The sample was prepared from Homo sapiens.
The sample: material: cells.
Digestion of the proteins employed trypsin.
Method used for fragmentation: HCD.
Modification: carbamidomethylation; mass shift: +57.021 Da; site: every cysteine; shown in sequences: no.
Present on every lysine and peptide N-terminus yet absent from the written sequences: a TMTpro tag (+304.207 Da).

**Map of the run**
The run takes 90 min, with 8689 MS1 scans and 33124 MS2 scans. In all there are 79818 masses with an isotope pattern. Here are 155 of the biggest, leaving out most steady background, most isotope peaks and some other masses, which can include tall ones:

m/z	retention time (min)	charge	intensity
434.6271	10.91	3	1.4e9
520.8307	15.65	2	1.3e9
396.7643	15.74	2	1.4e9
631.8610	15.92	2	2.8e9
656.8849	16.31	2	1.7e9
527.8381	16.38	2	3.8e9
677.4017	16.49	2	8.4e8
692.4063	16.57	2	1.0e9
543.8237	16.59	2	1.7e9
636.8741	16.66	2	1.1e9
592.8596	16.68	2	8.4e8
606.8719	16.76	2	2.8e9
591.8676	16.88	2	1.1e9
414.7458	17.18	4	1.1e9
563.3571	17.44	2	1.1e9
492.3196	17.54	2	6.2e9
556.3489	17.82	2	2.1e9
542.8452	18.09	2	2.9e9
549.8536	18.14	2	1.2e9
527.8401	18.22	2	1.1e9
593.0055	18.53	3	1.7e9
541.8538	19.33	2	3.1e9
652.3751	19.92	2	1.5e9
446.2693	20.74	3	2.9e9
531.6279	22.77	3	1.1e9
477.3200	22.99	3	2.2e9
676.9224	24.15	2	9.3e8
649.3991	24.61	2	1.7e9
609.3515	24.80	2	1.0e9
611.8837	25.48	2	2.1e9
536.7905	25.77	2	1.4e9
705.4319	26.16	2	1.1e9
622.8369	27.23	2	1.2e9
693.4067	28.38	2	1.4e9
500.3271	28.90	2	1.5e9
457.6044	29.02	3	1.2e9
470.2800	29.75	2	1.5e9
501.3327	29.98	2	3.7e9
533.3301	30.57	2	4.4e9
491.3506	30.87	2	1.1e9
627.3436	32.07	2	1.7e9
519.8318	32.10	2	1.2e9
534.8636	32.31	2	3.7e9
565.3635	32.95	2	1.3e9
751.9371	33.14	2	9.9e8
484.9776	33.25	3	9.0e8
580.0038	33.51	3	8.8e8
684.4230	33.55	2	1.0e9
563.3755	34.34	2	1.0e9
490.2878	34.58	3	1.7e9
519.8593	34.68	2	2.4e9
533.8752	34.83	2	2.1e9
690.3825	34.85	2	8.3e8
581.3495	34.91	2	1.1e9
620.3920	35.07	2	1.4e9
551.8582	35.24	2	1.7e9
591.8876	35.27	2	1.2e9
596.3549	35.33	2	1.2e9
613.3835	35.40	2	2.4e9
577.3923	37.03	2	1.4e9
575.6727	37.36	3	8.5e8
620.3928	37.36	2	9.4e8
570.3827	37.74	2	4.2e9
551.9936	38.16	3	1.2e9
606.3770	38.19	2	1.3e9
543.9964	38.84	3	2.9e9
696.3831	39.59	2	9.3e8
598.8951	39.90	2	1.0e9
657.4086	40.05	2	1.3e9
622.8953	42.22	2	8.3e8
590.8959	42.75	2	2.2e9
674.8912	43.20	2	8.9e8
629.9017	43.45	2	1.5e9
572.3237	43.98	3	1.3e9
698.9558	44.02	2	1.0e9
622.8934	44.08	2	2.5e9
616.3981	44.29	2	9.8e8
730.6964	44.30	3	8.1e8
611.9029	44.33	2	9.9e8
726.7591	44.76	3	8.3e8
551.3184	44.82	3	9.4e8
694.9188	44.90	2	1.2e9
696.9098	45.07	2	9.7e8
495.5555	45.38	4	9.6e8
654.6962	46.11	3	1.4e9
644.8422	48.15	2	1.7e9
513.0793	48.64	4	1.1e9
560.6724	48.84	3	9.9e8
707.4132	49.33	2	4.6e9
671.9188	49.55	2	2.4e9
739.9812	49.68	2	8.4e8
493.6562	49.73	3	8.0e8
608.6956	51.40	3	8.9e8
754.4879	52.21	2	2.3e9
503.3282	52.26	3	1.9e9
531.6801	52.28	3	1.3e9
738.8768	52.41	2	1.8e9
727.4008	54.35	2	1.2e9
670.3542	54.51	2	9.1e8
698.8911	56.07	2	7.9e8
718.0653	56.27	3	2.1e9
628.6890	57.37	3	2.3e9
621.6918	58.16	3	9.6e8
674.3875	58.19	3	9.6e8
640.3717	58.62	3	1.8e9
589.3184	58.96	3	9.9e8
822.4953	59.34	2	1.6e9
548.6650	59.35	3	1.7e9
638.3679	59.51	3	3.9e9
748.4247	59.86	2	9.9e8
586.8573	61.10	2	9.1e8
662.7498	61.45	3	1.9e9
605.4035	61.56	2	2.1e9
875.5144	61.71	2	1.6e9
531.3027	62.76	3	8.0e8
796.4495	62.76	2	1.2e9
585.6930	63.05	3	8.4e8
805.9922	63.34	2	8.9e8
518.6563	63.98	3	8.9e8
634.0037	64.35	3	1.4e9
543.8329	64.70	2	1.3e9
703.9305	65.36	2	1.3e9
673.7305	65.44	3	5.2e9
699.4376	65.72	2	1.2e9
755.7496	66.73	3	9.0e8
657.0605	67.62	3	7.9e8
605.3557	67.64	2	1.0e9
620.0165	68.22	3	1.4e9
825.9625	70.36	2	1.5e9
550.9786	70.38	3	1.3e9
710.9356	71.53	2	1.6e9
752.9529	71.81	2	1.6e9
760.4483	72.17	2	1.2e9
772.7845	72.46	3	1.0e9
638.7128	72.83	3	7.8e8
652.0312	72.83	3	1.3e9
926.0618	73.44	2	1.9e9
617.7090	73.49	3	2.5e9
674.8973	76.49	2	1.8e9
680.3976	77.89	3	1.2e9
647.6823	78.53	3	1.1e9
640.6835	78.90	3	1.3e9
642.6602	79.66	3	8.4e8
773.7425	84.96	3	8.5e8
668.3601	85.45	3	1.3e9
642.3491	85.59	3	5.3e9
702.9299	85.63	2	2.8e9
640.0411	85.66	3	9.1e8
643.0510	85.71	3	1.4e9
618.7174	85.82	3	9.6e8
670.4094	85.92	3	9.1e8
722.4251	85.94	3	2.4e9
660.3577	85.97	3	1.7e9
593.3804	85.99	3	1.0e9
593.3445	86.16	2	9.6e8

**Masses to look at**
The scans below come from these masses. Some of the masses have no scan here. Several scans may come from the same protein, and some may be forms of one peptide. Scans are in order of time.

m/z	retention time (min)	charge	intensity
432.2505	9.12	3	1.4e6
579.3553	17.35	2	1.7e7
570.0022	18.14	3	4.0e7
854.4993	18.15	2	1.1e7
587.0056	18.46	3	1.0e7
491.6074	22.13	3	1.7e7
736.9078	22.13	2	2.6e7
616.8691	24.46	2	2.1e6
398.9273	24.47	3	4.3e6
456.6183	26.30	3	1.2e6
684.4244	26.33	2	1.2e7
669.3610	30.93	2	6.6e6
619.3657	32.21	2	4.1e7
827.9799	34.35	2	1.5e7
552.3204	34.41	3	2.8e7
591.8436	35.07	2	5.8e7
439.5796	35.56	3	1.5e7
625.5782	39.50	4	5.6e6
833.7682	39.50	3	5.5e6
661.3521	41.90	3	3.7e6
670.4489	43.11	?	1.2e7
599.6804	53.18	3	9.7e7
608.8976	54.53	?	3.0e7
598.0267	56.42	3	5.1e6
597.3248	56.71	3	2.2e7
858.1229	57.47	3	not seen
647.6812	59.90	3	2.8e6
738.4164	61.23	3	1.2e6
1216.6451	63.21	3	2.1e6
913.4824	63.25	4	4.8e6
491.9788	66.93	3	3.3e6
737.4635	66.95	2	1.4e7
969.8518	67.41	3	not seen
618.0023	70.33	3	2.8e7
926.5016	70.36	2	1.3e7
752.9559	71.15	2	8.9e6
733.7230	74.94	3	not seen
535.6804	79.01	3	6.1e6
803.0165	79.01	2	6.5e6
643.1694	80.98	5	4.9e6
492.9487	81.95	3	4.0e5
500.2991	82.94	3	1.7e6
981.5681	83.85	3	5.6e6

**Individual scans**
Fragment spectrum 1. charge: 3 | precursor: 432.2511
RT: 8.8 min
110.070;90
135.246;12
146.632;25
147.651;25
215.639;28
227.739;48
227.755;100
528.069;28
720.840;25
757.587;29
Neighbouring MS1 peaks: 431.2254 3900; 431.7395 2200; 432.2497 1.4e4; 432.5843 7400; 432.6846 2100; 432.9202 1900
Interpreted peaks: -
Potential peptides: not identified

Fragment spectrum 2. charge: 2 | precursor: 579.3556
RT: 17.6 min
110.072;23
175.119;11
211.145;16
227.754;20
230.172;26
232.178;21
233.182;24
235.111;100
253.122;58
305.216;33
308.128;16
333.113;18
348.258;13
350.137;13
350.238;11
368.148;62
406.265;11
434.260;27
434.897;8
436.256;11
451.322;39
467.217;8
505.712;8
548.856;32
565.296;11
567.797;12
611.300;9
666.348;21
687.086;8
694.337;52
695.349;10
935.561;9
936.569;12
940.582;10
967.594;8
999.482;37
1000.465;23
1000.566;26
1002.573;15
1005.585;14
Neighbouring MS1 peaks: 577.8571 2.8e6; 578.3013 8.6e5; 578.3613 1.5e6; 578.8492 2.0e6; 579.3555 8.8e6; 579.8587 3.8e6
Interpreted peaks: -
Potential peptides: unassigned

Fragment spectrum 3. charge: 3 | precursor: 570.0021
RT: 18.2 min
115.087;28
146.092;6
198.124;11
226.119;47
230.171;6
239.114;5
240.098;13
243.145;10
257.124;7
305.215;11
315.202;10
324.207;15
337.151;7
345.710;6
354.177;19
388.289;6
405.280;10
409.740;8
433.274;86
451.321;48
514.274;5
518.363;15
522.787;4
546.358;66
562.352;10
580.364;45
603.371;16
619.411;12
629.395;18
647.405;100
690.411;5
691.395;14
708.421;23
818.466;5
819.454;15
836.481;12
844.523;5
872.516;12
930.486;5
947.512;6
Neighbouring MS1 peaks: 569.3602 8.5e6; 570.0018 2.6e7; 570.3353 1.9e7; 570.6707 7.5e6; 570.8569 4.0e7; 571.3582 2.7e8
Interpreted peaks: 451.321: y1 +K, 580.364: y2 +E, 708.421: y3 +Q, 836.481: y4 +Q, 433.274: b1 +Q, 546.358: b2 +I, 647.405: b3 +T, 872.516: b5 +PQ, 562.352: y2-H2O, 690.411: y3-H2O, 691.395: y3-NH3, 345.710: y3-H2O²⁺, 818.466: y4-H2O, 819.454: y4-NH3, 409.740: y4-H2O²⁺, 947.512: y5-NH3, 522.787: y6-NH3²⁺, 629.395: b3-H2O, 405.280: a1, 518.363: a2, 619.411: a3, 844.523: a5, 198.124: internal PQ-CO, 226.119: internal PQ, 257.124: internal QQ, 354.177: internal PQQ, 305.215: whole tag
Potential peptides:
#1 QITPQQQEK | very high, 99%
From: DNA-dependent protein kinase catalytic subunit (PRKDC, P78527)

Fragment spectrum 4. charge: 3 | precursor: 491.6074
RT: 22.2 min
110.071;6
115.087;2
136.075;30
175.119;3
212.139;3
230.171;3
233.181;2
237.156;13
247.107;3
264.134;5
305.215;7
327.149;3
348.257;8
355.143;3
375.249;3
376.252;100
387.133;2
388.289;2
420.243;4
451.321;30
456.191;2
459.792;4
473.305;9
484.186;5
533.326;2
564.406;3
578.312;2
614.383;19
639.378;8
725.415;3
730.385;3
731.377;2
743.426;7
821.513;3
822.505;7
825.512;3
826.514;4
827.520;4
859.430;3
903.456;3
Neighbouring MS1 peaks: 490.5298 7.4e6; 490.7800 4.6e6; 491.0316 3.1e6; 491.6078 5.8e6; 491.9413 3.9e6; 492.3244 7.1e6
Interpreted peaks: 451.321: y1 +K, 614.383: y2 +Y, 743.426: y3 +E, 903.456: y4 +C, 376.252: b1 +A, 473.305: b2 +P, 730.385: b4 +PC, 859.430: b5 +E, 725.415: y3-H2O, 348.257: a1, 355.143: internal PPC, 387.133: internal PCE, 484.186: internal PPCE, 136.075: imm Y, 305.215: whole tag
Potential peptides:
#1 APPCEYK | very high, 99%
From: DNA-dependent protein kinase catalytic subunit (PRKDC, P78527)

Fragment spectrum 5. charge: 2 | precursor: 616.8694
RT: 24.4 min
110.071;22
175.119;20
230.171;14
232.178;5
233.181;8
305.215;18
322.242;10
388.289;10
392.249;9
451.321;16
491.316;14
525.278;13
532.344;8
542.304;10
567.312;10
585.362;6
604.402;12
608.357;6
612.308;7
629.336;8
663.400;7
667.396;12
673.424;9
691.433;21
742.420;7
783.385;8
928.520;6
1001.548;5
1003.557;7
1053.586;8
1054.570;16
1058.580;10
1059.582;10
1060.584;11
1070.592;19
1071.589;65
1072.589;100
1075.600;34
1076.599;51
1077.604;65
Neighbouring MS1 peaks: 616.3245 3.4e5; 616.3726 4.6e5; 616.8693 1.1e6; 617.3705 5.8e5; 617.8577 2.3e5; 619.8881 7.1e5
Interpreted peaks: 175.119: y1 +R, 542.304: y5, 629.336: y6 +S, 742.420: y7 +I, 392.249: b1 +S, 491.316: b2 +V, 604.402: b3 +I, 691.433: b4 +S, 525.278: y5-NH3, 612.308: y6-NH3, 673.424: b4-H2O, 608.357: precursor-NH3²⁺, 305.215: whole tag
Potential peptides:
#1 SVISPVGNR | very high, 99%
From: Periodic tryptophan protein 2 homolog (PWP2, Q15269)

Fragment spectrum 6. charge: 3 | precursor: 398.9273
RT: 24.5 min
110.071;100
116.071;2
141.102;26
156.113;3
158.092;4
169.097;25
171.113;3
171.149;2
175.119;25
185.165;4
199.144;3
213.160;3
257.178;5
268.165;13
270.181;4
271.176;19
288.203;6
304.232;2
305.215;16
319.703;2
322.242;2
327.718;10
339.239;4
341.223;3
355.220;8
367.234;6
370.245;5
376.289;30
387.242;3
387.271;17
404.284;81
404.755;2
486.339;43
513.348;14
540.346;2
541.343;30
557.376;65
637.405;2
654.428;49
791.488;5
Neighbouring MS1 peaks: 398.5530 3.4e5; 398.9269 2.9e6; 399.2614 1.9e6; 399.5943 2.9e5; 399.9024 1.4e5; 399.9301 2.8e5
Interpreted peaks: 175.119: y1 +R, 288.203: y2 +I, 387.271: y3 +V, 486.339: y4 +V, 557.376: y5 +A, 654.428: y6 +P, 327.718: y6²⁺, 791.488: y7 +H, 404.284: b1 +V, 541.343: b2 +H, 271.176: b2²⁺, 319.703: b3²⁺ +P, 355.220: b4²⁺ +A, 404.755: b5²⁺ +V, 158.092: y1-NH3, 370.245: y3-NH3, 540.346: y5-NH3, 637.405: y6-NH3, 376.289: a1, 513.348: a2, 141.102: internal PA-CO, 169.097: internal PA, 171.113: internal AV, 171.149: internal VV-CO, 185.165: internal VI-CO, 199.144: internal VV, 213.160: internal VI, 268.165: internal PAV, 270.181: internal AVV, 367.234: internal PAVV, 110.071: imm H, 305.215: whole tag
Potential peptides:
#1 VHPAVVIR | very high, 99%
From: Large ribosomal subunit protein uL14 (RPL23, P62829)

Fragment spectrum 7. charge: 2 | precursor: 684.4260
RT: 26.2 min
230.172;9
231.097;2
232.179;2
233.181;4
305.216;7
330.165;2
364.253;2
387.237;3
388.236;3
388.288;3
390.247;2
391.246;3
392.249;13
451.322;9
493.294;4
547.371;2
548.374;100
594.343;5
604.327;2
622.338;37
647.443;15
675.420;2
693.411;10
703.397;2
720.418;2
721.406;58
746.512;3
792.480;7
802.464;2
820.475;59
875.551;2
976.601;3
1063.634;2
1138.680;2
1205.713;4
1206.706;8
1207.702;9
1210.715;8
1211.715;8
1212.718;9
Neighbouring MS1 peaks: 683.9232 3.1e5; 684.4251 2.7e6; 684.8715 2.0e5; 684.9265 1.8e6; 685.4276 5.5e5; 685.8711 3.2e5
Interpreted peaks: 451.322: y1 +K, 548.374: y2 +P, 647.443: y3 +V, 746.512: y4 +V, 875.551: y5 +E, 976.601: y6 +T, 392.249: b1 +S, 493.294: b2 +T, 622.338: b3 +E, 721.406: b4 +V, 820.475: b5 +V, 604.327: b3-H2O, 703.397: b4-H2O, 802.464: b5-H2O, 364.253: a1, 594.343: a3, 693.411: a4, 792.480: a5, 675.420: precursor-H2O²⁺, 231.097: internal TE, 330.165: internal TEV, 305.216: whole tag
Potential peptides:
#1 STEVVPK | very high, 99%
From: Histone-lysine N-methyltransferase NSD3 (NSD3, Q9BZ95)

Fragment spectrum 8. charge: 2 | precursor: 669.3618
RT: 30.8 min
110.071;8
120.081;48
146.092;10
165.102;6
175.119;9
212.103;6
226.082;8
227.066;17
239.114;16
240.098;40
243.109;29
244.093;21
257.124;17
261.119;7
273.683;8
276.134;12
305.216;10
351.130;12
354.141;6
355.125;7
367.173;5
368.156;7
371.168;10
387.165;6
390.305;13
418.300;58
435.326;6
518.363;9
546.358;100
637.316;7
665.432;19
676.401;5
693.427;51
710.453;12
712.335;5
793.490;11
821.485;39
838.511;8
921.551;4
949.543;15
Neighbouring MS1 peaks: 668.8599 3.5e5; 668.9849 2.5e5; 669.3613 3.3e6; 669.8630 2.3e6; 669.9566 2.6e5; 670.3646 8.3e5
Interpreted peaks: 261.119: y2 +QN, 418.300: b1 +L, 546.358: b2 +Q, 693.427: b3 +F, 821.485: b4 +Q, 949.543: b5 +Q, 243.109: y2-H2O, 244.093: y2-NH3, 371.168: y3-H2O, 676.401: b3-NH3, 390.305: a1, 518.363: a2, 665.432: a3, 793.490: a4, 921.551: a5, 257.124: internal QQ, 276.134: internal QF, 120.081: imm F, 305.216: whole tag
Potential peptides:
#1 LQFQQQQN | very high, 99%
From: Zinc finger CCCH domain-containing protein 14 (ZC3H14, Q6PJT7)

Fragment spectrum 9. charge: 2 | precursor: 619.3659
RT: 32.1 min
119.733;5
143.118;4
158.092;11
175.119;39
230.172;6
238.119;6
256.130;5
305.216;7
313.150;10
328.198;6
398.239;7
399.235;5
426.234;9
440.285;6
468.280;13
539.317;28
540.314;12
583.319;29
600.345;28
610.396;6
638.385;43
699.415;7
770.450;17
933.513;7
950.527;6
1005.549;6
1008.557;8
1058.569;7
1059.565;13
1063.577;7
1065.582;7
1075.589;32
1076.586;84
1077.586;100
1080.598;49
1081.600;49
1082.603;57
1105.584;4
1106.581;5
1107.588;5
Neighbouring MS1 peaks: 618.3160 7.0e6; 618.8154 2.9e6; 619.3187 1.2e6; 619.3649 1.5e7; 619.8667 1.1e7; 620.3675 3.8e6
Interpreted peaks: 175.119: y1 +R, 600.345: y6, 699.415: y7 +V, 770.450: y8 +A, 468.280: b1 +Y, 539.317: b2 +A, 638.385: b3 +V, 950.527: b7, 158.092: y1-NH3, 328.198: y3-NH3, 399.235: y4-NH3, 583.319: y6-NH3, 440.285: a1, 610.396: a3, 238.119: internal PSA-H2O, 256.130: internal PSA, 313.150: internal PSAG, 426.234: internal PSAGL, 305.216: whole tag
Potential peptides:
#1 YAVPSAGLR | very high, 99%
From: DNA-dependent protein kinase catalytic subunit (PRKDC, P78527)

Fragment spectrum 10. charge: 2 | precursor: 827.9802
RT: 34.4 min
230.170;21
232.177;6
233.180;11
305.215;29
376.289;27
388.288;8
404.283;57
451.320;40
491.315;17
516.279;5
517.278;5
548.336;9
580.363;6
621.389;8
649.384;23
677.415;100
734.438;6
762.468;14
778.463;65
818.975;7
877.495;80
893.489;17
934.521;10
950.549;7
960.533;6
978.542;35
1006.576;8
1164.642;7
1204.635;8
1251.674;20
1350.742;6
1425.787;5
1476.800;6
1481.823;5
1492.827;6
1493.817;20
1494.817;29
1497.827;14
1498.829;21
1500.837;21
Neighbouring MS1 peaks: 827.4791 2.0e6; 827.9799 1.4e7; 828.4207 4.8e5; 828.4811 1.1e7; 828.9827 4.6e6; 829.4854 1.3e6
Interpreted peaks: 451.320: y1 +K, 580.363: y2 +E, 677.415: y3 +P, 778.463: y4 +T, 893.489: y5 +D, 1006.576: y6 +L, 1164.642: y8 +GT, 1251.674: y9 +S, 404.283: b1 +V, 491.315: b2 +S, 548.336: b3 +G, 649.384: b4 +T, 762.468: b5 +L, 877.495: b6 +D, 978.542: b7 +T, 1204.635: b9 +PE, 960.533: b7-H2O, 376.289: a1, 621.389: a4, 950.549: a7, 818.975: precursor-H2O²⁺, 305.215: whole tag
Potential peptides:
#1 VSGTLDTPEK | very high, 99%
From: MKI67 FHA domain-interacting nucleolar phosphoprotein (NIFK, Q9BYG3)

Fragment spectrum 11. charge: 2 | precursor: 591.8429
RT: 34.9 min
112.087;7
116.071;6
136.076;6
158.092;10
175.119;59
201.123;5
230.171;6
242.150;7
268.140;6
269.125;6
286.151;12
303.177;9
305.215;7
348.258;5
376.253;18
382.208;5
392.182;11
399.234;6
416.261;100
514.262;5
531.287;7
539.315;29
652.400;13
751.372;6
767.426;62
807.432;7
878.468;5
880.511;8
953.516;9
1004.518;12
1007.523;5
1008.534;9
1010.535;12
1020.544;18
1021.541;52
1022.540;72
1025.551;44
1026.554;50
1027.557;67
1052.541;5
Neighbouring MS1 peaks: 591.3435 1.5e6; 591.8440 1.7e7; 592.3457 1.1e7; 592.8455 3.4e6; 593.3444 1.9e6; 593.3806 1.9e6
Interpreted peaks: 175.119: y1 +R, 303.177: y2 +Q, 416.261: y3 +L, 531.287: y4 +D, 539.315: b2 +FS, 652.400: b3 +L, 767.426: b4 +D, 880.511: b5 +L, 158.092: y1-NH3, 286.151: y2-NH3, 399.234: y3-NH3, 514.262: y4-NH3, 201.123: internal SL, 242.150: internal LQ, 112.087: imm R-NH3, 305.215: whole tag
Potential peptides:
#1 FSLDLQR | low, 60%

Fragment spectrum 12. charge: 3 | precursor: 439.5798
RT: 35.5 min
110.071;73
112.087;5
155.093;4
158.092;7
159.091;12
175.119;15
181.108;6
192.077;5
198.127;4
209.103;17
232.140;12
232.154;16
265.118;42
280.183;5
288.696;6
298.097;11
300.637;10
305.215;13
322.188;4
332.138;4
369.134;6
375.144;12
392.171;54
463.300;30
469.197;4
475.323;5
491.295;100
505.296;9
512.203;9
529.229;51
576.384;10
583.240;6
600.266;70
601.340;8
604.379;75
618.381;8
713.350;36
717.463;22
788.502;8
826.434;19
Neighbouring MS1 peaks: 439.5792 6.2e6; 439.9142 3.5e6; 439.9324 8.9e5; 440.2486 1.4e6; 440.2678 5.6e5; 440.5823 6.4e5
Interpreted peaks: 175.119: y1 +R, 232.140: y2 +G, 392.171: y3 +C, 529.229: y4 +H, 265.118: y4²⁺, 600.266: y5 +A, 300.637: y5²⁺, 713.350: y6 +L, 826.434: y7 +L, 491.295: b1 +W, 604.379: b2 +L, 717.463: b3 +L, 788.502: b4 +A, 158.092: y1-NH3, 375.144: y3-NH3, 512.203: y4-NH3, 583.240: y5-NH3, 463.300: a1, 576.384: a2, 181.108: internal AH-CO, 209.103: internal AH, 298.097: internal HC, 322.188: internal LAH, 369.134: internal AHC, 110.071: imm H, 112.087: imm R-NH3, 159.091: imm W, 305.215: whole tag
Potential peptides:
#1 WLLAHCGR | very high, 99%
From: DNA-dependent protein kinase catalytic subunit (PRKDC, P78527)

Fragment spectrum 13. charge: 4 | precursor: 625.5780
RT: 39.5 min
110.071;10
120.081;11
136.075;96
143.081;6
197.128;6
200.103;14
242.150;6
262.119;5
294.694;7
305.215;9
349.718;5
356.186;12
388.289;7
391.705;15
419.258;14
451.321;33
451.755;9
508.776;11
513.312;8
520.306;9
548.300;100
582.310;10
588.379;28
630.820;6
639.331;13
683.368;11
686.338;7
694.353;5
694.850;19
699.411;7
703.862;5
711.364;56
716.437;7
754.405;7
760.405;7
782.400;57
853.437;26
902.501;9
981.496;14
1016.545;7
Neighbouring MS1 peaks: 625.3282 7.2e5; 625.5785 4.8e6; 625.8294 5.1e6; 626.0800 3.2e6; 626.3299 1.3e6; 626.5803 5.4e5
Interpreted peaks: 451.321: y1 +K, 588.379: y2 +H, 294.694: y2²⁺, 716.437: y3 +Q, 902.501: y5 +GE, 451.755: y5²⁺, 1016.545: y6 +N, 508.776: y6²⁺, 582.310: y7²⁺ +F, 639.331: y8²⁺ +N, 694.353: y15³⁺, 419.258: b1 +N, 548.300: b2 +E, 711.364: b3 +Y, 782.400: b4 +A, 853.437: b5 +A, 981.496: b6 +Q, 699.411: y3-NH3, 630.820: y8-NH3²⁺, 694.850: y9-NH3²⁺, 520.306: a2, 683.368: a3, 754.405: a4, 143.081: internal AA, 200.103: internal AQ, 242.150: internal QL, 262.119: internal NF, 110.071: imm H, 120.081: imm F, 136.075: imm Y, 305.215: whole tag
Potential peptides:
#1 NEYAAQLQNFNGEQHK | very high, 99%
From: Formin-binding protein 1-like (FNBP1L, Q5T0N5)

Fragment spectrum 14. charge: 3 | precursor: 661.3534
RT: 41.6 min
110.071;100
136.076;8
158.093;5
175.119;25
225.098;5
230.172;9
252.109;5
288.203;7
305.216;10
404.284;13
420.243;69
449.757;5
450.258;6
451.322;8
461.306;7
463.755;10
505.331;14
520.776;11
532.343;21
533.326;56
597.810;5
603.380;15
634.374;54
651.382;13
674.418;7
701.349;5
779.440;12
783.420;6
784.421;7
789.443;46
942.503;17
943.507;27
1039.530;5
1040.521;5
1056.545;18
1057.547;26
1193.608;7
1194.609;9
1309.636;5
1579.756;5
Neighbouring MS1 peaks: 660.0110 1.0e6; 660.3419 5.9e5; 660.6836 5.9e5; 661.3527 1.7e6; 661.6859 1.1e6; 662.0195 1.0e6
Interpreted peaks: 175.119: y1 +R, 288.203: y2 +L, 651.382: y5 +SYI, 779.440: y6 +Q, 942.503: y7 +Y, 1056.545: y8 +N, 1193.608: y9 +H, 404.284: b1 +V, 461.306: b2 +G, 532.343: b3 +A, 603.380: b4 +A, 674.418: b5 +A, 789.443: b6 +D, 463.755: b7²⁺ +H, 520.776: b8²⁺ +N, 158.093: y1-NH3, 1039.530: y8-NH3, 252.109: internal HN, 110.071: imm H, 136.076: imm Y, 305.216: whole tag, 1194.609: y9+i
Potential peptides:
#1 VGAAADHNYQSYILR | very high, 99%
From: FH1/FH2 domain-containing protein 1 (FHOD1, Q9Y613)

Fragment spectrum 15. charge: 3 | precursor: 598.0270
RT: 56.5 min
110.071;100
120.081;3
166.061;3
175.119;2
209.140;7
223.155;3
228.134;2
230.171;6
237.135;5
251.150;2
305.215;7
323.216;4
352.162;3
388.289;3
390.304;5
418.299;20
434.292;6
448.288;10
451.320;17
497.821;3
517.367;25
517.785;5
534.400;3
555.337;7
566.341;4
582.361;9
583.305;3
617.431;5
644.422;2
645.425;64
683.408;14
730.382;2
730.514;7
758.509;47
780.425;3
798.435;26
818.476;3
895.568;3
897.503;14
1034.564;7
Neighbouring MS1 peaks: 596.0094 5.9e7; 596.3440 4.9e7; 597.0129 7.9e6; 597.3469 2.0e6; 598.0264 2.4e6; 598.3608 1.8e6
Interpreted peaks: 451.320: y1 +K, 582.361: y2 +M, 683.408: y3 +T, 798.435: y4 +D, 897.503: y5 +V, 1034.564: y6 +H, 517.785: y6²⁺, 418.299: b1 +L, 517.367: b2 +V, 645.425: b3 +Q, 758.509: b4 +I, 895.568: b5 +H, 448.288: b5²⁺, 497.821: b6²⁺ +V, 555.337: b7²⁺ +D, 434.292: y1-NH3, 780.425: y4-H2O, 390.304: a1, 617.431: a3, 730.514: a4, 209.140: internal HV-CO, 223.155: internal IH-CO, 228.134: internal VQ, 237.135: internal HV, 251.150: internal IH, 352.162: internal HVD, 110.071: imm H, 305.215: whole tag
Potential peptides:
#1 LVQIHVDTMK | very high, 99%
From: Deoxynucleoside triphosphate triphosphohydrolase SAMHD1 (SAMHD1, Q9Y3Z3)

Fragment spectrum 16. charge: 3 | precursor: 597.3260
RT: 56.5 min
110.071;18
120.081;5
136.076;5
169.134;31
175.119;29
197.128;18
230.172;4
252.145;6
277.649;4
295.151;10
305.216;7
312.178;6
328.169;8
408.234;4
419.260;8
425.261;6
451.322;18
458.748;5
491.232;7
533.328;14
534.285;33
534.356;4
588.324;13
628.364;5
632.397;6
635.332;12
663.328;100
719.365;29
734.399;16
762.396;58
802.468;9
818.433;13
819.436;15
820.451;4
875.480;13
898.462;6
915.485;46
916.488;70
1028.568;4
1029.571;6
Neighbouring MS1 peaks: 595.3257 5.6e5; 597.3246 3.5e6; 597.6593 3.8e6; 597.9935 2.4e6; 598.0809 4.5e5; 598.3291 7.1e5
Interpreted peaks: 175.119: y1 +R, 312.178: y2 +H, 425.261: y3 +I, 588.324: y4 +Y, 719.365: y5 +M, 818.433: y6 +V, 915.485: y7 +P, 1028.568: y8 +L, 419.260: b1 +N, 534.285: b2 +D, 663.328: b3 +E, 762.396: b4 +V, 875.480: b5 +L, 295.151: y2-NH3, 408.234: y3-NH3, 898.462: y7-NH3, 635.332: a3, 734.399: a4, 169.134: internal PV-CO, 197.128: internal PV, 328.169: internal PVM, 491.232: internal PVMY, 110.071: imm H, 136.076: imm Y, 305.216: whole tag
Potential peptides:
#1 NDEVLPVMYIHR | very high, 99%
From: Smad nuclear-interacting protein 1 (SNIP1, Q8TAD8)

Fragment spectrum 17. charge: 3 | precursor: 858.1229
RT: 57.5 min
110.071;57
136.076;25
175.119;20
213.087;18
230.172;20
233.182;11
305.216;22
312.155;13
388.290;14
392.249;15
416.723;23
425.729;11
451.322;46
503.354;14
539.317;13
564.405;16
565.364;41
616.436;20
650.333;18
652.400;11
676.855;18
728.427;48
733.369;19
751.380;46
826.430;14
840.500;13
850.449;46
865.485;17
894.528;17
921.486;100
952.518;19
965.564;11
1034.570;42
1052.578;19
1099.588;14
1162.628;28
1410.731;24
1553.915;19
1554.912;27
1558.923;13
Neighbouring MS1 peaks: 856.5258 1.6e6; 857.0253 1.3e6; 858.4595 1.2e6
Interpreted peaks: 451.322: y1 +K, 565.364: y2 +N, 728.427: y3 +Y, 865.485: y4 +H, 952.518: y5 +S, 1099.588: y6 +F, 1410.731: y9 +PDV, 392.249: b1 +S, 650.333: b3 +EE, 751.380: b4 +T, 850.449: b5 +V, 921.486: b6 +A, 1034.570: b7 +I, 1162.628: b8 +Q, 733.369: b4-H2O, 213.087: internal PD, 312.155: internal PDV, 110.071: imm H, 136.076: imm Y, 305.216: whole tag
Potential peptides:
#1 SEETVAIQPDVFSHYNK | very high, 99%
From: Zinc finger protein 267 (ZNF267, Q14586)

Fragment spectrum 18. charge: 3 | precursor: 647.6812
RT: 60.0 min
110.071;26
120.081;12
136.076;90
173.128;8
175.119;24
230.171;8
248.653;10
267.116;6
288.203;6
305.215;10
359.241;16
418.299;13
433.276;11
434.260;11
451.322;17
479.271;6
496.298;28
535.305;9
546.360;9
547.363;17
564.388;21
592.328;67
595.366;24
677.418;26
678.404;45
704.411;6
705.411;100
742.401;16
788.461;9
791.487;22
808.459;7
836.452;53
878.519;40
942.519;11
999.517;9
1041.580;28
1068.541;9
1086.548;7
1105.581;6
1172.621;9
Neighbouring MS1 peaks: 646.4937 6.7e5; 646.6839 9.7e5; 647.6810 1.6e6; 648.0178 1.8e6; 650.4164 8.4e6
Interpreted peaks: 175.119: y1 +R, 288.203: y2 +L, 359.241: y3 +A, 496.298: y4 +H, 248.653: y4²⁺, 595.366: y5 +V, 742.401: y6 +M(ox), 942.519: y8 +SI, 1105.581: y9 +Y, 434.260: b1 +E, 535.305: b2 +T, 592.328: b3 +G, 705.411: b4 +L, 836.452: b5 +M, 999.517: b6 +Y, 1086.548: b7 +S, 479.271: y4-NH3, 678.404: y6-CH4SO, 791.487: y7-CH4SO, 878.519: y8-CH4SO, 1041.580: y9-CH4SO, 1172.621: y10-CH4SO, 1068.541: b7-H2O, 677.418: a4, 808.459: a5, 110.071: imm H, 136.076: imm Y, 305.215: whole tag
Potential peptides:
#1 ETGLMYSIM(ox)VHALR | very high, 99%
From: DNA-dependent protein kinase catalytic subunit (PRKDC, P78527)

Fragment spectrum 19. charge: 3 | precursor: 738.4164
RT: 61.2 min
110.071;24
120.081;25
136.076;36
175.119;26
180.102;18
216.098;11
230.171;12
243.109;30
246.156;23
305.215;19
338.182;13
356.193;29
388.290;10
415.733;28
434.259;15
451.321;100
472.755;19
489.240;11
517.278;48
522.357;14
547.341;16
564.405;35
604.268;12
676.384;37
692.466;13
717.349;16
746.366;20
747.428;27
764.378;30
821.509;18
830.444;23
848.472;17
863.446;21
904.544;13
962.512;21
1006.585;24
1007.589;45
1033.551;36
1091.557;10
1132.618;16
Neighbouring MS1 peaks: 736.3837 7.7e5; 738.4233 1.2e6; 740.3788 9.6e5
Interpreted peaks: 451.321: y1 +K, 564.405: y2 +I, 692.466: y3 +Q, 821.509: y4 +E, 434.259: b1 +E, 547.341: b2 +I, 676.384: b3 +E, 747.428: b4 +A, 848.472: b5 +T, 962.512: b6 +N, 1033.551: b7 +A, 1132.618: b8 +V, 904.544: y5-CH4SO, 305.215: whole tag
Potential peptides:
#1 EIEATNAVLM(ox)EQIK | very high, 99%
From: RanBP2-like and GRIP domain-containing protein 3 (RGPD3, A6NKT7) (or a close relative)
Another precursor seems to contribute: AEDGSVIDYELIDQDAR, charge 3, m/z 738.37; its peaks: 175.119: y1, 246.156: y2, 489.240: y4, 604.268: y5, 764.378: b5, 830.444: y7, 863.446: b6, 1091.557: b8

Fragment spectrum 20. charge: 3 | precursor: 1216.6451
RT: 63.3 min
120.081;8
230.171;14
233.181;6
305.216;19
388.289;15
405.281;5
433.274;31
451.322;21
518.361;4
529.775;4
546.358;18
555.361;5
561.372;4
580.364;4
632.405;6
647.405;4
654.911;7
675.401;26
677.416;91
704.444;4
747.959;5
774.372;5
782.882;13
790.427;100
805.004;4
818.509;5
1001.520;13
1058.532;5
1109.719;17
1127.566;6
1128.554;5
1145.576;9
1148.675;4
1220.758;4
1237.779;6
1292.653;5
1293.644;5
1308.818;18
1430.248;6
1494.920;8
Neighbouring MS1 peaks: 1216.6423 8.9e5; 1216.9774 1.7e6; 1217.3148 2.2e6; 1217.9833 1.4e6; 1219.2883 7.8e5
Interpreted peaks: 451.322: y1 +K, 580.364: y2 +E, 677.416: y3 +P, 1109.719: y4 +K, 555.361: y4²⁺, 1237.779: y5 +Q, 1308.818: y6 +A, 654.911: y6²⁺, 704.444: y7²⁺ +V, 1494.920: y8 +S, 747.959: y8²⁺, 433.274: b1 +Q, 546.358: b2 +L, 675.401: b3 +E, 790.427: b4 +D, 1001.520: b6 +PN, 1145.576: b8 +GS, 1292.653: b9 +F, 1220.758: y5-NH3, 1127.566: b8-H2O, 1128.554: b8-NH3, 405.281: a1, 518.361: a2, 647.405: a3, 561.372: internal QK, 632.405: internal AQK, 120.081: imm F, 305.216: whole tag
Potential peptides:
#1 QLEDPNGSFSNAEMSELSVAQKPEK | very high, 99%
From: Zinc finger CCCH domain-containing protein 14 (ZC3H14, Q6PJT7)

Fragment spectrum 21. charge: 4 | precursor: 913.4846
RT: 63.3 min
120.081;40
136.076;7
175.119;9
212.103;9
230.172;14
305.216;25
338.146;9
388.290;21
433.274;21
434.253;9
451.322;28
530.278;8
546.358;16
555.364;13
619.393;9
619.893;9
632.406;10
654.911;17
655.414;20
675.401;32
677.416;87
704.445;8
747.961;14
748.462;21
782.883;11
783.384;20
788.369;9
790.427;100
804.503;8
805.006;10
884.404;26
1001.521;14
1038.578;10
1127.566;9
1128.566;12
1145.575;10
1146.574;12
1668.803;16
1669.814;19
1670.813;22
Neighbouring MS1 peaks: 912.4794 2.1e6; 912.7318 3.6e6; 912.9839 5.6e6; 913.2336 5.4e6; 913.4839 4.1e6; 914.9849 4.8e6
Interpreted peaks: 451.322: y1 +K, 677.416: y3 +PE, 555.364: y4²⁺ +K, 619.393: y5²⁺ +Q, 654.911: y6²⁺ +A, 704.445: y7²⁺ +V, 747.961: y8²⁺ +S, 804.503: y9²⁺ +L, 433.274: b1 +Q, 546.358: b2 +L, 675.401: b3 +E, 790.427: b4 +D, 1001.521: b6 +PN, 1145.575: b8 +GS, 1127.566: b8-H2O, 212.103: internal PN, 632.406: internal AQK, 120.081: imm F, 305.216: whole tag, 619.893: y5²⁺+i, 655.414: y6²⁺+i, 748.462: y8²⁺+i, 805.006: y9²⁺+i, 1128.566: b8-H2O+i, 1146.574: b8+i
Potential peptides:
#1 QLEDPNGSFSNAEMSELSVAQKPEK via the M+3 peak | very high, 98%
From: Zinc finger CCCH domain-containing protein 14 (ZC3H14, Q6PJT7)

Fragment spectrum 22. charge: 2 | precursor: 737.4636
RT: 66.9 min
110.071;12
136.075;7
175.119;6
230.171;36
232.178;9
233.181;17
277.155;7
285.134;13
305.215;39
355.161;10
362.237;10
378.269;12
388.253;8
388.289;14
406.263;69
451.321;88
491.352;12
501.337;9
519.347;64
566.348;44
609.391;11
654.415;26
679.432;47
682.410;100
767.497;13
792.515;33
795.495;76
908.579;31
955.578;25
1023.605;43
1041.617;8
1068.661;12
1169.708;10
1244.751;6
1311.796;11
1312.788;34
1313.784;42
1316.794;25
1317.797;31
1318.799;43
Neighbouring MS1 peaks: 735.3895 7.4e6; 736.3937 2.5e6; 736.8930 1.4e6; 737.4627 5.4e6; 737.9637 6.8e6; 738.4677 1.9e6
Interpreted peaks: 451.321: y1 +K, 566.348: y2 +D, 679.432: y3 +L, 792.515: y4 +L, 955.578: y5 +Y, 1068.661: y6 +L, 406.263: b1 +T, 519.347: b2 +L, 682.410: b3 +Y, 795.495: b4 +L, 908.579: b5 +L, 1023.605: b6 +D, 388.253: y4-NH3²⁺, 501.337: b2-H2O, 378.269: a1, 491.352: a2, 654.415: a3, 767.497: a4, 277.155: internal LY, 136.075: imm Y, 305.215: whole tag
Potential peptides:
#1 TLYLLDK | very high, 99%
From: Large ribosomal subunit protein mL37 (MRPL37, Q9BZE1)

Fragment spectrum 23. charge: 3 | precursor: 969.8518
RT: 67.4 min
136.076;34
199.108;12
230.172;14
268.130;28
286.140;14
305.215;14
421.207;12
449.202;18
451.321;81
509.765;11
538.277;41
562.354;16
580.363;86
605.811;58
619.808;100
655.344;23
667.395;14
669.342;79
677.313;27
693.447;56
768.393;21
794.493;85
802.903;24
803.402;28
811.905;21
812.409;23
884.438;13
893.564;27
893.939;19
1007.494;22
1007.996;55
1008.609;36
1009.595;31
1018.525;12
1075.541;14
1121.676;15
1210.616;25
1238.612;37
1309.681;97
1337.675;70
Interpreted peaks: 451.321: y1 +K, 580.363: y2 +E, 693.447: y3 +L, 794.493: y4 +T, 893.564: y5 +V, 1121.676: y7 +ID, 1018.525: b6, 509.765: b6²⁺, 1075.541: b7 +G, 538.277: b7²⁺, 1238.612: b8 +Y, 619.808: b8²⁺, 1337.675: b9 +V, 669.342: b9²⁺, 768.393: b11²⁺ +PT, 811.905: b12²⁺ +S, 1007.494: b15²⁺ +YID, 562.354: y2-H2O, 802.903: b12-H2O²⁺, 803.402: b12-NH3²⁺, 884.438: b13-H2O²⁺, 1210.616: a8, 1309.681: a9, 199.108: internal PT, 268.130: internal PTS-H2O, 286.140: internal PTS, 449.202: internal EGYV, 677.313: internal PTSYID, 136.076: imm Y, 305.215: whole tag, 812.409: b12²⁺+i, 1007.996: b15²⁺+i
Potential peptides:
#1 RQNGEEGYVPTSYIDVTLEK via the M+1 peak | very high, 99%
From: Formin-binding protein 1-like (FNBP1L, Q5T0N5)

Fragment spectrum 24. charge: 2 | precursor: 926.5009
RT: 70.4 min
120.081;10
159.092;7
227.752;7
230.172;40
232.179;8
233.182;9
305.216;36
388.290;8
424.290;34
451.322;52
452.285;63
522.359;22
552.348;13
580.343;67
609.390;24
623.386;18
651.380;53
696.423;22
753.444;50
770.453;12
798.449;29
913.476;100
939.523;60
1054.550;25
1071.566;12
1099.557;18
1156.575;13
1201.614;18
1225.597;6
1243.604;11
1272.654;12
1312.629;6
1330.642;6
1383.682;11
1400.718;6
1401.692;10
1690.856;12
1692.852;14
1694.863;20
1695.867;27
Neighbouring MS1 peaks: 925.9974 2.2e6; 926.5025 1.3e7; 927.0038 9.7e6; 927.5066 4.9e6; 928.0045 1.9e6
Interpreted peaks: 451.322: y1 +K, 522.359: y2 +A, 609.390: y3 +S, 696.423: y4 +S, 753.444: y5 +G, 939.523: y6 +W, 1054.550: y7 +D, 1201.614: y8 +F, 1272.654: y9 +A, 1400.718: y10 +Q, 452.285: b1 +F, 580.343: b2 +Q, 651.380: b3 +A, 798.449: b4 +F, 913.476: b5 +D, 1099.557: b6 +W, 1156.575: b7 +G, 1243.604: b8 +S, 1330.642: b9 +S, 1225.597: b8-H2O, 1312.629: b9-H2O, 424.290: a1, 552.348: a2, 623.386: a3, 770.453: a4, 1071.566: a6, 120.081: imm F, 159.092: imm W, 305.216: whole tag
Potential peptides:
#1 FQAFDWGSSAK | very high, 99%
From: Lysosomal acid lipase/cholesteryl ester hydrolase (LIPA, P38571)

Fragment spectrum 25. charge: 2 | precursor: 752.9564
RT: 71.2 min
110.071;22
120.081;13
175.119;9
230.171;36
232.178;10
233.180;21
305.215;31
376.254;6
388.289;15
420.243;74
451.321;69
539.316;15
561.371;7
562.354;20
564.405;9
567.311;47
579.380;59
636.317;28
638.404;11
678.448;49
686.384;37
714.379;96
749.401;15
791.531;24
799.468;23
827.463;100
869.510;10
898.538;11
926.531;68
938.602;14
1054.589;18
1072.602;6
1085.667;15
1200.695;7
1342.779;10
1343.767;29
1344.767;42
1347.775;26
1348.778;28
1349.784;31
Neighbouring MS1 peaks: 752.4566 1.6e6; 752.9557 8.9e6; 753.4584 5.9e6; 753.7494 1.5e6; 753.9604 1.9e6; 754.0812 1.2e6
Interpreted peaks: 451.321: y1 +K, 579.380: y2 +Q, 678.448: y3 +V, 791.531: y4 +L, 938.602: y5 +F, 1085.667: y6 +F, 420.243: b1 +D, 567.311: b2 +F, 714.379: b3 +F, 827.463: b4 +L, 926.531: b5 +V, 1054.589: b6 +Q, 561.371: y2-H2O, 562.354: y2-NH3, 539.316: a2, 686.384: a3, 799.468: a4, 898.538: a5, 120.081: imm F, 305.215: whole tag
Potential peptides:
#1 DFFLVQK | very high, 99%
From: Mitotic deacetylase-associated SANT domain protein (MIDEAS, Q6PJG2)

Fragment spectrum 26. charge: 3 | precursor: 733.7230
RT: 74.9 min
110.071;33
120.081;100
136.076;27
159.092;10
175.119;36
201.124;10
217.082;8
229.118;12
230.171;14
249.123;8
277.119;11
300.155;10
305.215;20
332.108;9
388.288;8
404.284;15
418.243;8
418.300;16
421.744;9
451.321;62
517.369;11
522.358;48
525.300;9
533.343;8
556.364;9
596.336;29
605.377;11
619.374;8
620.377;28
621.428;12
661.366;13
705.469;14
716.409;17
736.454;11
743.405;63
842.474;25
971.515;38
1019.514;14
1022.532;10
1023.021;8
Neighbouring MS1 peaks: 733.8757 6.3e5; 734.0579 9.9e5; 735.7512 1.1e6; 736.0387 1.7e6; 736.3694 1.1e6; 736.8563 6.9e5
Interpreted peaks: 451.321: y1 +K, 522.358: y2 +A, 621.428: y3 +V, 736.454: y4 +D, 525.300: b2 +GY, 596.336: b3 +A, 743.405: b4 +F, 842.474: b5 +V, 971.515: b6 +E, 201.124: internal VE-CO, 217.082: internal ES, 229.118: internal VE, 249.123: internal EF-CO, 277.119: internal EF, 332.108: internal SED, 120.081: imm F, 136.076: imm Y, 305.215: whole tag
Potential peptides:
#1 GYAFVEFESEDVAK | very high, 99%
From: MKI67 FHA domain-interacting nucleolar phosphoprotein (NIFK, Q9BYG3)

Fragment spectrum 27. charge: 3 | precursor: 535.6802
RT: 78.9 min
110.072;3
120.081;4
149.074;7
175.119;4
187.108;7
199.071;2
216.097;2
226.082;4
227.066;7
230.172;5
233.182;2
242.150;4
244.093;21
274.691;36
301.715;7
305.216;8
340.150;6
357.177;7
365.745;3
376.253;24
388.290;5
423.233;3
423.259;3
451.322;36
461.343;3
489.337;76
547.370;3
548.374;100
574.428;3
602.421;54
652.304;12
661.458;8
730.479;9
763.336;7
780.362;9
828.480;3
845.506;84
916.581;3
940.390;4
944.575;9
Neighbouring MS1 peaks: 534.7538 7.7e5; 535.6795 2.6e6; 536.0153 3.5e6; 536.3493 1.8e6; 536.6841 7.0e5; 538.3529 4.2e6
Interpreted peaks: 451.322: y1 +K, 548.374: y2 +P, 274.691: y2²⁺, 661.458: y3 +L, 376.253: b1 +A, 489.337: b2 +L, 602.421: b3 +L, 730.479: b4 +Q, 845.506: b5 +D, 944.575: b6 +V, 828.480: b5-NH3, 461.343: a2, 574.428: a3, 916.581: a6, 216.097: internal QD-CO, 242.150: internal LQ, 244.093: internal QD, 357.177: internal LQD, 305.216: whole tag
Potential peptides:
#1 ALLQDVLPK | very high, 99%
From: Carbohydrate sulfotransferase 14 (CHST14, Q8NCH0)

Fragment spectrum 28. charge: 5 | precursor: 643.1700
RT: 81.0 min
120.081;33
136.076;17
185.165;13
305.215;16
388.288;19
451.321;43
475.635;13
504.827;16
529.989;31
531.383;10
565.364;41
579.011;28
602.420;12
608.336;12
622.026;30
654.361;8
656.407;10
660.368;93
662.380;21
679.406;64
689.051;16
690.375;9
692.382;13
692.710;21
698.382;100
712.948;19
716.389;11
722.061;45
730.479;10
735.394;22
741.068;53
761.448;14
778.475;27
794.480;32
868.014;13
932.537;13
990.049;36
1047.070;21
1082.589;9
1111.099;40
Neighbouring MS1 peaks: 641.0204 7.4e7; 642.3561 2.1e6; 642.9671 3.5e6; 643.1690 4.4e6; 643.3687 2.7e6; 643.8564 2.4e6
Interpreted peaks: 451.321: y1 +K, 565.364: y2 +N, 679.406: y3 +N, 778.475: y4 +V, 504.827: b3²⁺ +RKD, 656.407: b6²⁺ +GVF, 712.948: b7²⁺ +L, 475.635: b7³⁺, 794.480: b8²⁺ +Y, 529.989: b8³⁺, 868.014: b9²⁺ +F, 579.011: b9³⁺, 932.537: b10²⁺ +E, 622.026: b10³⁺, 990.049: b11²⁺ +D, 660.368: b11³⁺, 1047.070: b12²⁺ +N, 698.382: b12³⁺, 1082.589: b13²⁺ +A, 722.061: b13³⁺, 1111.099: b14²⁺ +G, 741.068: b14³⁺, 662.380: y3-NH3, 761.448: y4-NH3, 120.081: imm F, 136.076: imm Y, 305.215: whole tag
Potential peptides:
#1 RKDGVFLYFEDNAGVIVNNK via the M+1 peak | very high, 99%
From: Large ribosomal subunit protein uL14 (RPL23, P62829)

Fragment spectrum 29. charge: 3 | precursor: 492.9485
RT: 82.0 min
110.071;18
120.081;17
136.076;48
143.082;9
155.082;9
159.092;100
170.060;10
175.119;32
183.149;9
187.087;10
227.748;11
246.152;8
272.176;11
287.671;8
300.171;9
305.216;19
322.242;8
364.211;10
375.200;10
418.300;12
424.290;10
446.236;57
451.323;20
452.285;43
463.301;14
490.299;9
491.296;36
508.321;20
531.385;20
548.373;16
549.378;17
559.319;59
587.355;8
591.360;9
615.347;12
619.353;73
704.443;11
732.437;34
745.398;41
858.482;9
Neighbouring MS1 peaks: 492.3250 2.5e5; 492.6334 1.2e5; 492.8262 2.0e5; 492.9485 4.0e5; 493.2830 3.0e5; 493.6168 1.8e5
Interpreted peaks: 175.119: y1 +R, 375.200: y3 +AE, 446.236: y4 +A, 559.319: y5 +L, 745.398: y6 +W, 858.482: y7 +I, 491.296: b1 +W, 619.353: b2 +Q, 732.437: b3 +I, 463.301: a1, 591.360: a2, 704.443: a3, 143.082: internal AA, 272.176: internal IW-CO, 300.171: internal IW, 159.092: imm W, 305.216: whole tag
Potential peptides:
#1 WQIWLAAER | very high, 99%
From: Nuclear exosome regulator NRDE2 (NRDE2, Q9H7Z3)

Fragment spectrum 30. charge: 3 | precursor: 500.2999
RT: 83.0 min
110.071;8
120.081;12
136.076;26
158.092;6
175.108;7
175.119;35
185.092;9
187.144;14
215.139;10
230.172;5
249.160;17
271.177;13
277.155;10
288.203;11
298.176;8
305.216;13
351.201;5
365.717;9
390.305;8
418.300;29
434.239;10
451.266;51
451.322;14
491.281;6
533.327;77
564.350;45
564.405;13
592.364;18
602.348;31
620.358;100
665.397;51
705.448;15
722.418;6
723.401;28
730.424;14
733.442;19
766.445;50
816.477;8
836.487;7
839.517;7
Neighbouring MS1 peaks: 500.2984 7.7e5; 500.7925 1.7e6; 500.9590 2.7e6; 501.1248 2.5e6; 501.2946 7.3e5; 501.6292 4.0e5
Interpreted peaks: 175.119: y1 +R, 288.203: y2 +L, 451.266: y3 +Y, 564.350: y4 +L, 665.397: y5 +T, 766.445: y6 +T, 418.300: b1 +L, 533.327: b2 +D, 620.358: b3 +S, 733.442: b4 +L, 158.092: y1-NH3, 271.177: y2-NH3, 434.239: y3-NH3, 602.348: b3-H2O, 816.477: b5-H2O, 390.305: a1, 592.364: a3, 705.448: a4, 187.144: internal LT-CO, 215.139: internal LT, 249.160: internal LY-CO, 277.155: internal LY, 136.076: imm Y, 305.216: whole tag
Potential peptides:
#1 LDSLTTLYLR | very high, 99%
From: Leucine-rich repeat protein SHOC-2 (SHOC2, Q9UQ13)

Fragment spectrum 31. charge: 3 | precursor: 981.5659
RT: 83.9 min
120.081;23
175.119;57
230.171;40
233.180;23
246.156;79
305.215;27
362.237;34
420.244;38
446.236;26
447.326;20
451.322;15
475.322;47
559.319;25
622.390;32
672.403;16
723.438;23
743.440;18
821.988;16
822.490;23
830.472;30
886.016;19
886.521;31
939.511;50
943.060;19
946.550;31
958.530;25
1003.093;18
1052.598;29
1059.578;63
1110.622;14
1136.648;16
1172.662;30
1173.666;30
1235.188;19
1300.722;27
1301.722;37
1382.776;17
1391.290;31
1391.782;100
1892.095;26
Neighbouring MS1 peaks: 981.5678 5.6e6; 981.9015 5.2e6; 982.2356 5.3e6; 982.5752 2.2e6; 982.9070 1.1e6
Interpreted peaks: 175.119: y1 +R, 246.156: y2 +A, 446.236: y4 +AE, 559.319: y5 +L, 672.403: y6 +L, 743.440: y7 +A, 830.472: y8 +S, 958.530: y9 +Q, 1059.578: y10 +T, 1172.662: y11 +I, 1300.722: y12 +Q, 1110.622: y18²⁺, 362.237: b1 +G, 475.322: b2 +I, 622.390: b3 +F, 723.438: b4 +T, 939.511: b6 +SE, 1052.598: b7 +I, 821.988: b10²⁺ +GTK, 886.016: b11²⁺ +Q, 447.326: a2, 120.081: imm F, 305.215: whole tag, 822.490: b10²⁺+i, 886.521: b11²⁺+i, 1173.666: y11+i, 1301.722: y12+i
Potential peptides:
#1 GIFTSEIGTKQITQSALLAEAR | very high, 99%
From: DNA-dependent protein kinase catalytic subunit (PRKDC, P78527)

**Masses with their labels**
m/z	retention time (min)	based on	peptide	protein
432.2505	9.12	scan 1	unknown	-
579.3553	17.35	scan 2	unknown	-
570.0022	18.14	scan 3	QITPQQQEK	PRKDC
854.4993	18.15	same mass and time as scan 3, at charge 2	QITPQQQEK	PRKDC
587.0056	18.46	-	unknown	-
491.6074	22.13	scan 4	APPCEYK	PRKDC
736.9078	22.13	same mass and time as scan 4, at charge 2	APPCEYK	PRKDC
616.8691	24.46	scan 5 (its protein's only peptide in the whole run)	SVISPVGNR	PWP2 (rests on one peptide)
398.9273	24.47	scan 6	VHPAVVIR	RPL23
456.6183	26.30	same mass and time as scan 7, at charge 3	STEVVPK	NSD3
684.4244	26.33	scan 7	STEVVPK	NSD3
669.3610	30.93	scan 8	LQFQQQQN	ZC3H14
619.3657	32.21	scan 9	YAVPSAGLR	PRKDC
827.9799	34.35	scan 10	VSGTLDTPEK	NIFK
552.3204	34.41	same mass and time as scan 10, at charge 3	VSGTLDTPEK	NIFK
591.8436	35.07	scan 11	FSLDLQR (uncertain)	-
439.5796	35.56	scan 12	WLLAHCGR	PRKDC
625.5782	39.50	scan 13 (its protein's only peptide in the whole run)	NEYAAQLQNFNGEQHK	FNBP1L (rests on one peptide)
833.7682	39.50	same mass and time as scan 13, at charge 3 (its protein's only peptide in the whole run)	NEYAAQLQNFNGEQHK	FNBP1L (rests on one peptide)
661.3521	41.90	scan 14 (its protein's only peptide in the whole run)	VGAAADHNYQSYILR	FHOD1 (rests on one peptide)
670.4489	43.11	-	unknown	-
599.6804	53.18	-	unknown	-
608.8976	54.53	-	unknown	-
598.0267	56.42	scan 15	LVQIHVDTMK	SAMHD1
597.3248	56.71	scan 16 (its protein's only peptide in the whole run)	NDEVLPVMYIHR	SNIP1 (rests on one peptide)
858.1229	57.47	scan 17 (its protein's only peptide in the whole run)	SEETVAIQPDVFSHYNK	ZNF267 (rests on one peptide)
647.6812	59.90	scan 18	ETGLMYSIM(ox)VHALR	PRKDC
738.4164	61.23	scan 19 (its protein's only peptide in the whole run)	EIEATNAVLM(ox)EQIK	RGPD3 (or a close relative) (rests on one peptide)
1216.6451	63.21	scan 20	QLEDPNGSFSNAEMSELSVAQKPEK	ZC3H14
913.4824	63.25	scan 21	QLEDPNGSFSNAEMSELSVAQKPEK via the M+3 peak	ZC3H14
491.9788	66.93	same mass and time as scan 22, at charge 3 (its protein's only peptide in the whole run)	TLYLLDK	MRPL37 (rests on one peptide)
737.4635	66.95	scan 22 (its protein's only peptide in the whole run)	TLYLLDK	MRPL37 (rests on one peptide)
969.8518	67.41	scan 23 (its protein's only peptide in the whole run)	RQNGEEGYVPTSYIDVTLEK via the M+1 peak	FNBP1L (rests on one peptide)
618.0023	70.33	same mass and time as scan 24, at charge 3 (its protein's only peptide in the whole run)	FQAFDWGSSAK	LIPA (rests on one peptide)
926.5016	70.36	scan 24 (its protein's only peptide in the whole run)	FQAFDWGSSAK	LIPA (rests on one peptide)
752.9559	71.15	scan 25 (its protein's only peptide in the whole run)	DFFLVQK	MIDEAS (rests on one peptide)
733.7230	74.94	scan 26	GYAFVEFESEDVAK	NIFK
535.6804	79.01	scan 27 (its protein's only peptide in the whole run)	ALLQDVLPK	CHST14 (rests on one peptide)
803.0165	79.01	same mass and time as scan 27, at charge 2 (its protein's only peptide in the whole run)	ALLQDVLPK	CHST14 (rests on one peptide)
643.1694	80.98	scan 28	RKDGVFLYFEDNAGVIVNNK via the M+1 peak	RPL23
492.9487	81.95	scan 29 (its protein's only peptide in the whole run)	WQIWLAAER	NRDE2 (rests on one peptide)
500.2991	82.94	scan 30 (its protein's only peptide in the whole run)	LDSLTTLYLR	SHOC2 (rests on one peptide)
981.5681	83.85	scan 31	GIFTSEIGTKQITQSALLAEAR	PRKDC

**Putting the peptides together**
- Scans 3, 4, 9, 12, 18 and 31: 6 peptides of DNA-dependent protein kinase catalytic subunit (PRKDC, P78527). These scans cover residues 265-273, 1043-1051, 1171-1178, 2941-2962, 3834-3840 and 3976-3989 of its 4128 residues.
- Scans 6 and 28: 2 peptides of Large ribosomal subunit protein uL14 (RPL23, P62829). These scans cover residues 76-83 and 90-109 of its 140 residues.
- Scans 8, 20 and 21: 2 peptides of Zinc finger CCCH domain-containing protein 14 (ZC3H14, Q6PJT7). These scans cover residues 232-239 and 572-596 of its 736 residues.
- Scans 10 and 26: 2 peptides of MKI67 FHA domain-interacting nucleolar phosphoprotein (NIFK, Q9BYG3). These scans cover residues 87-100 and 217-226 of its 293 residues.
- Scans 13 and 23: 2 peptides of Formin-binding protein 1-like (FNBP1L, Q5T0N5). These scans cover residues 187-202 and 581-600 of its 605 residues.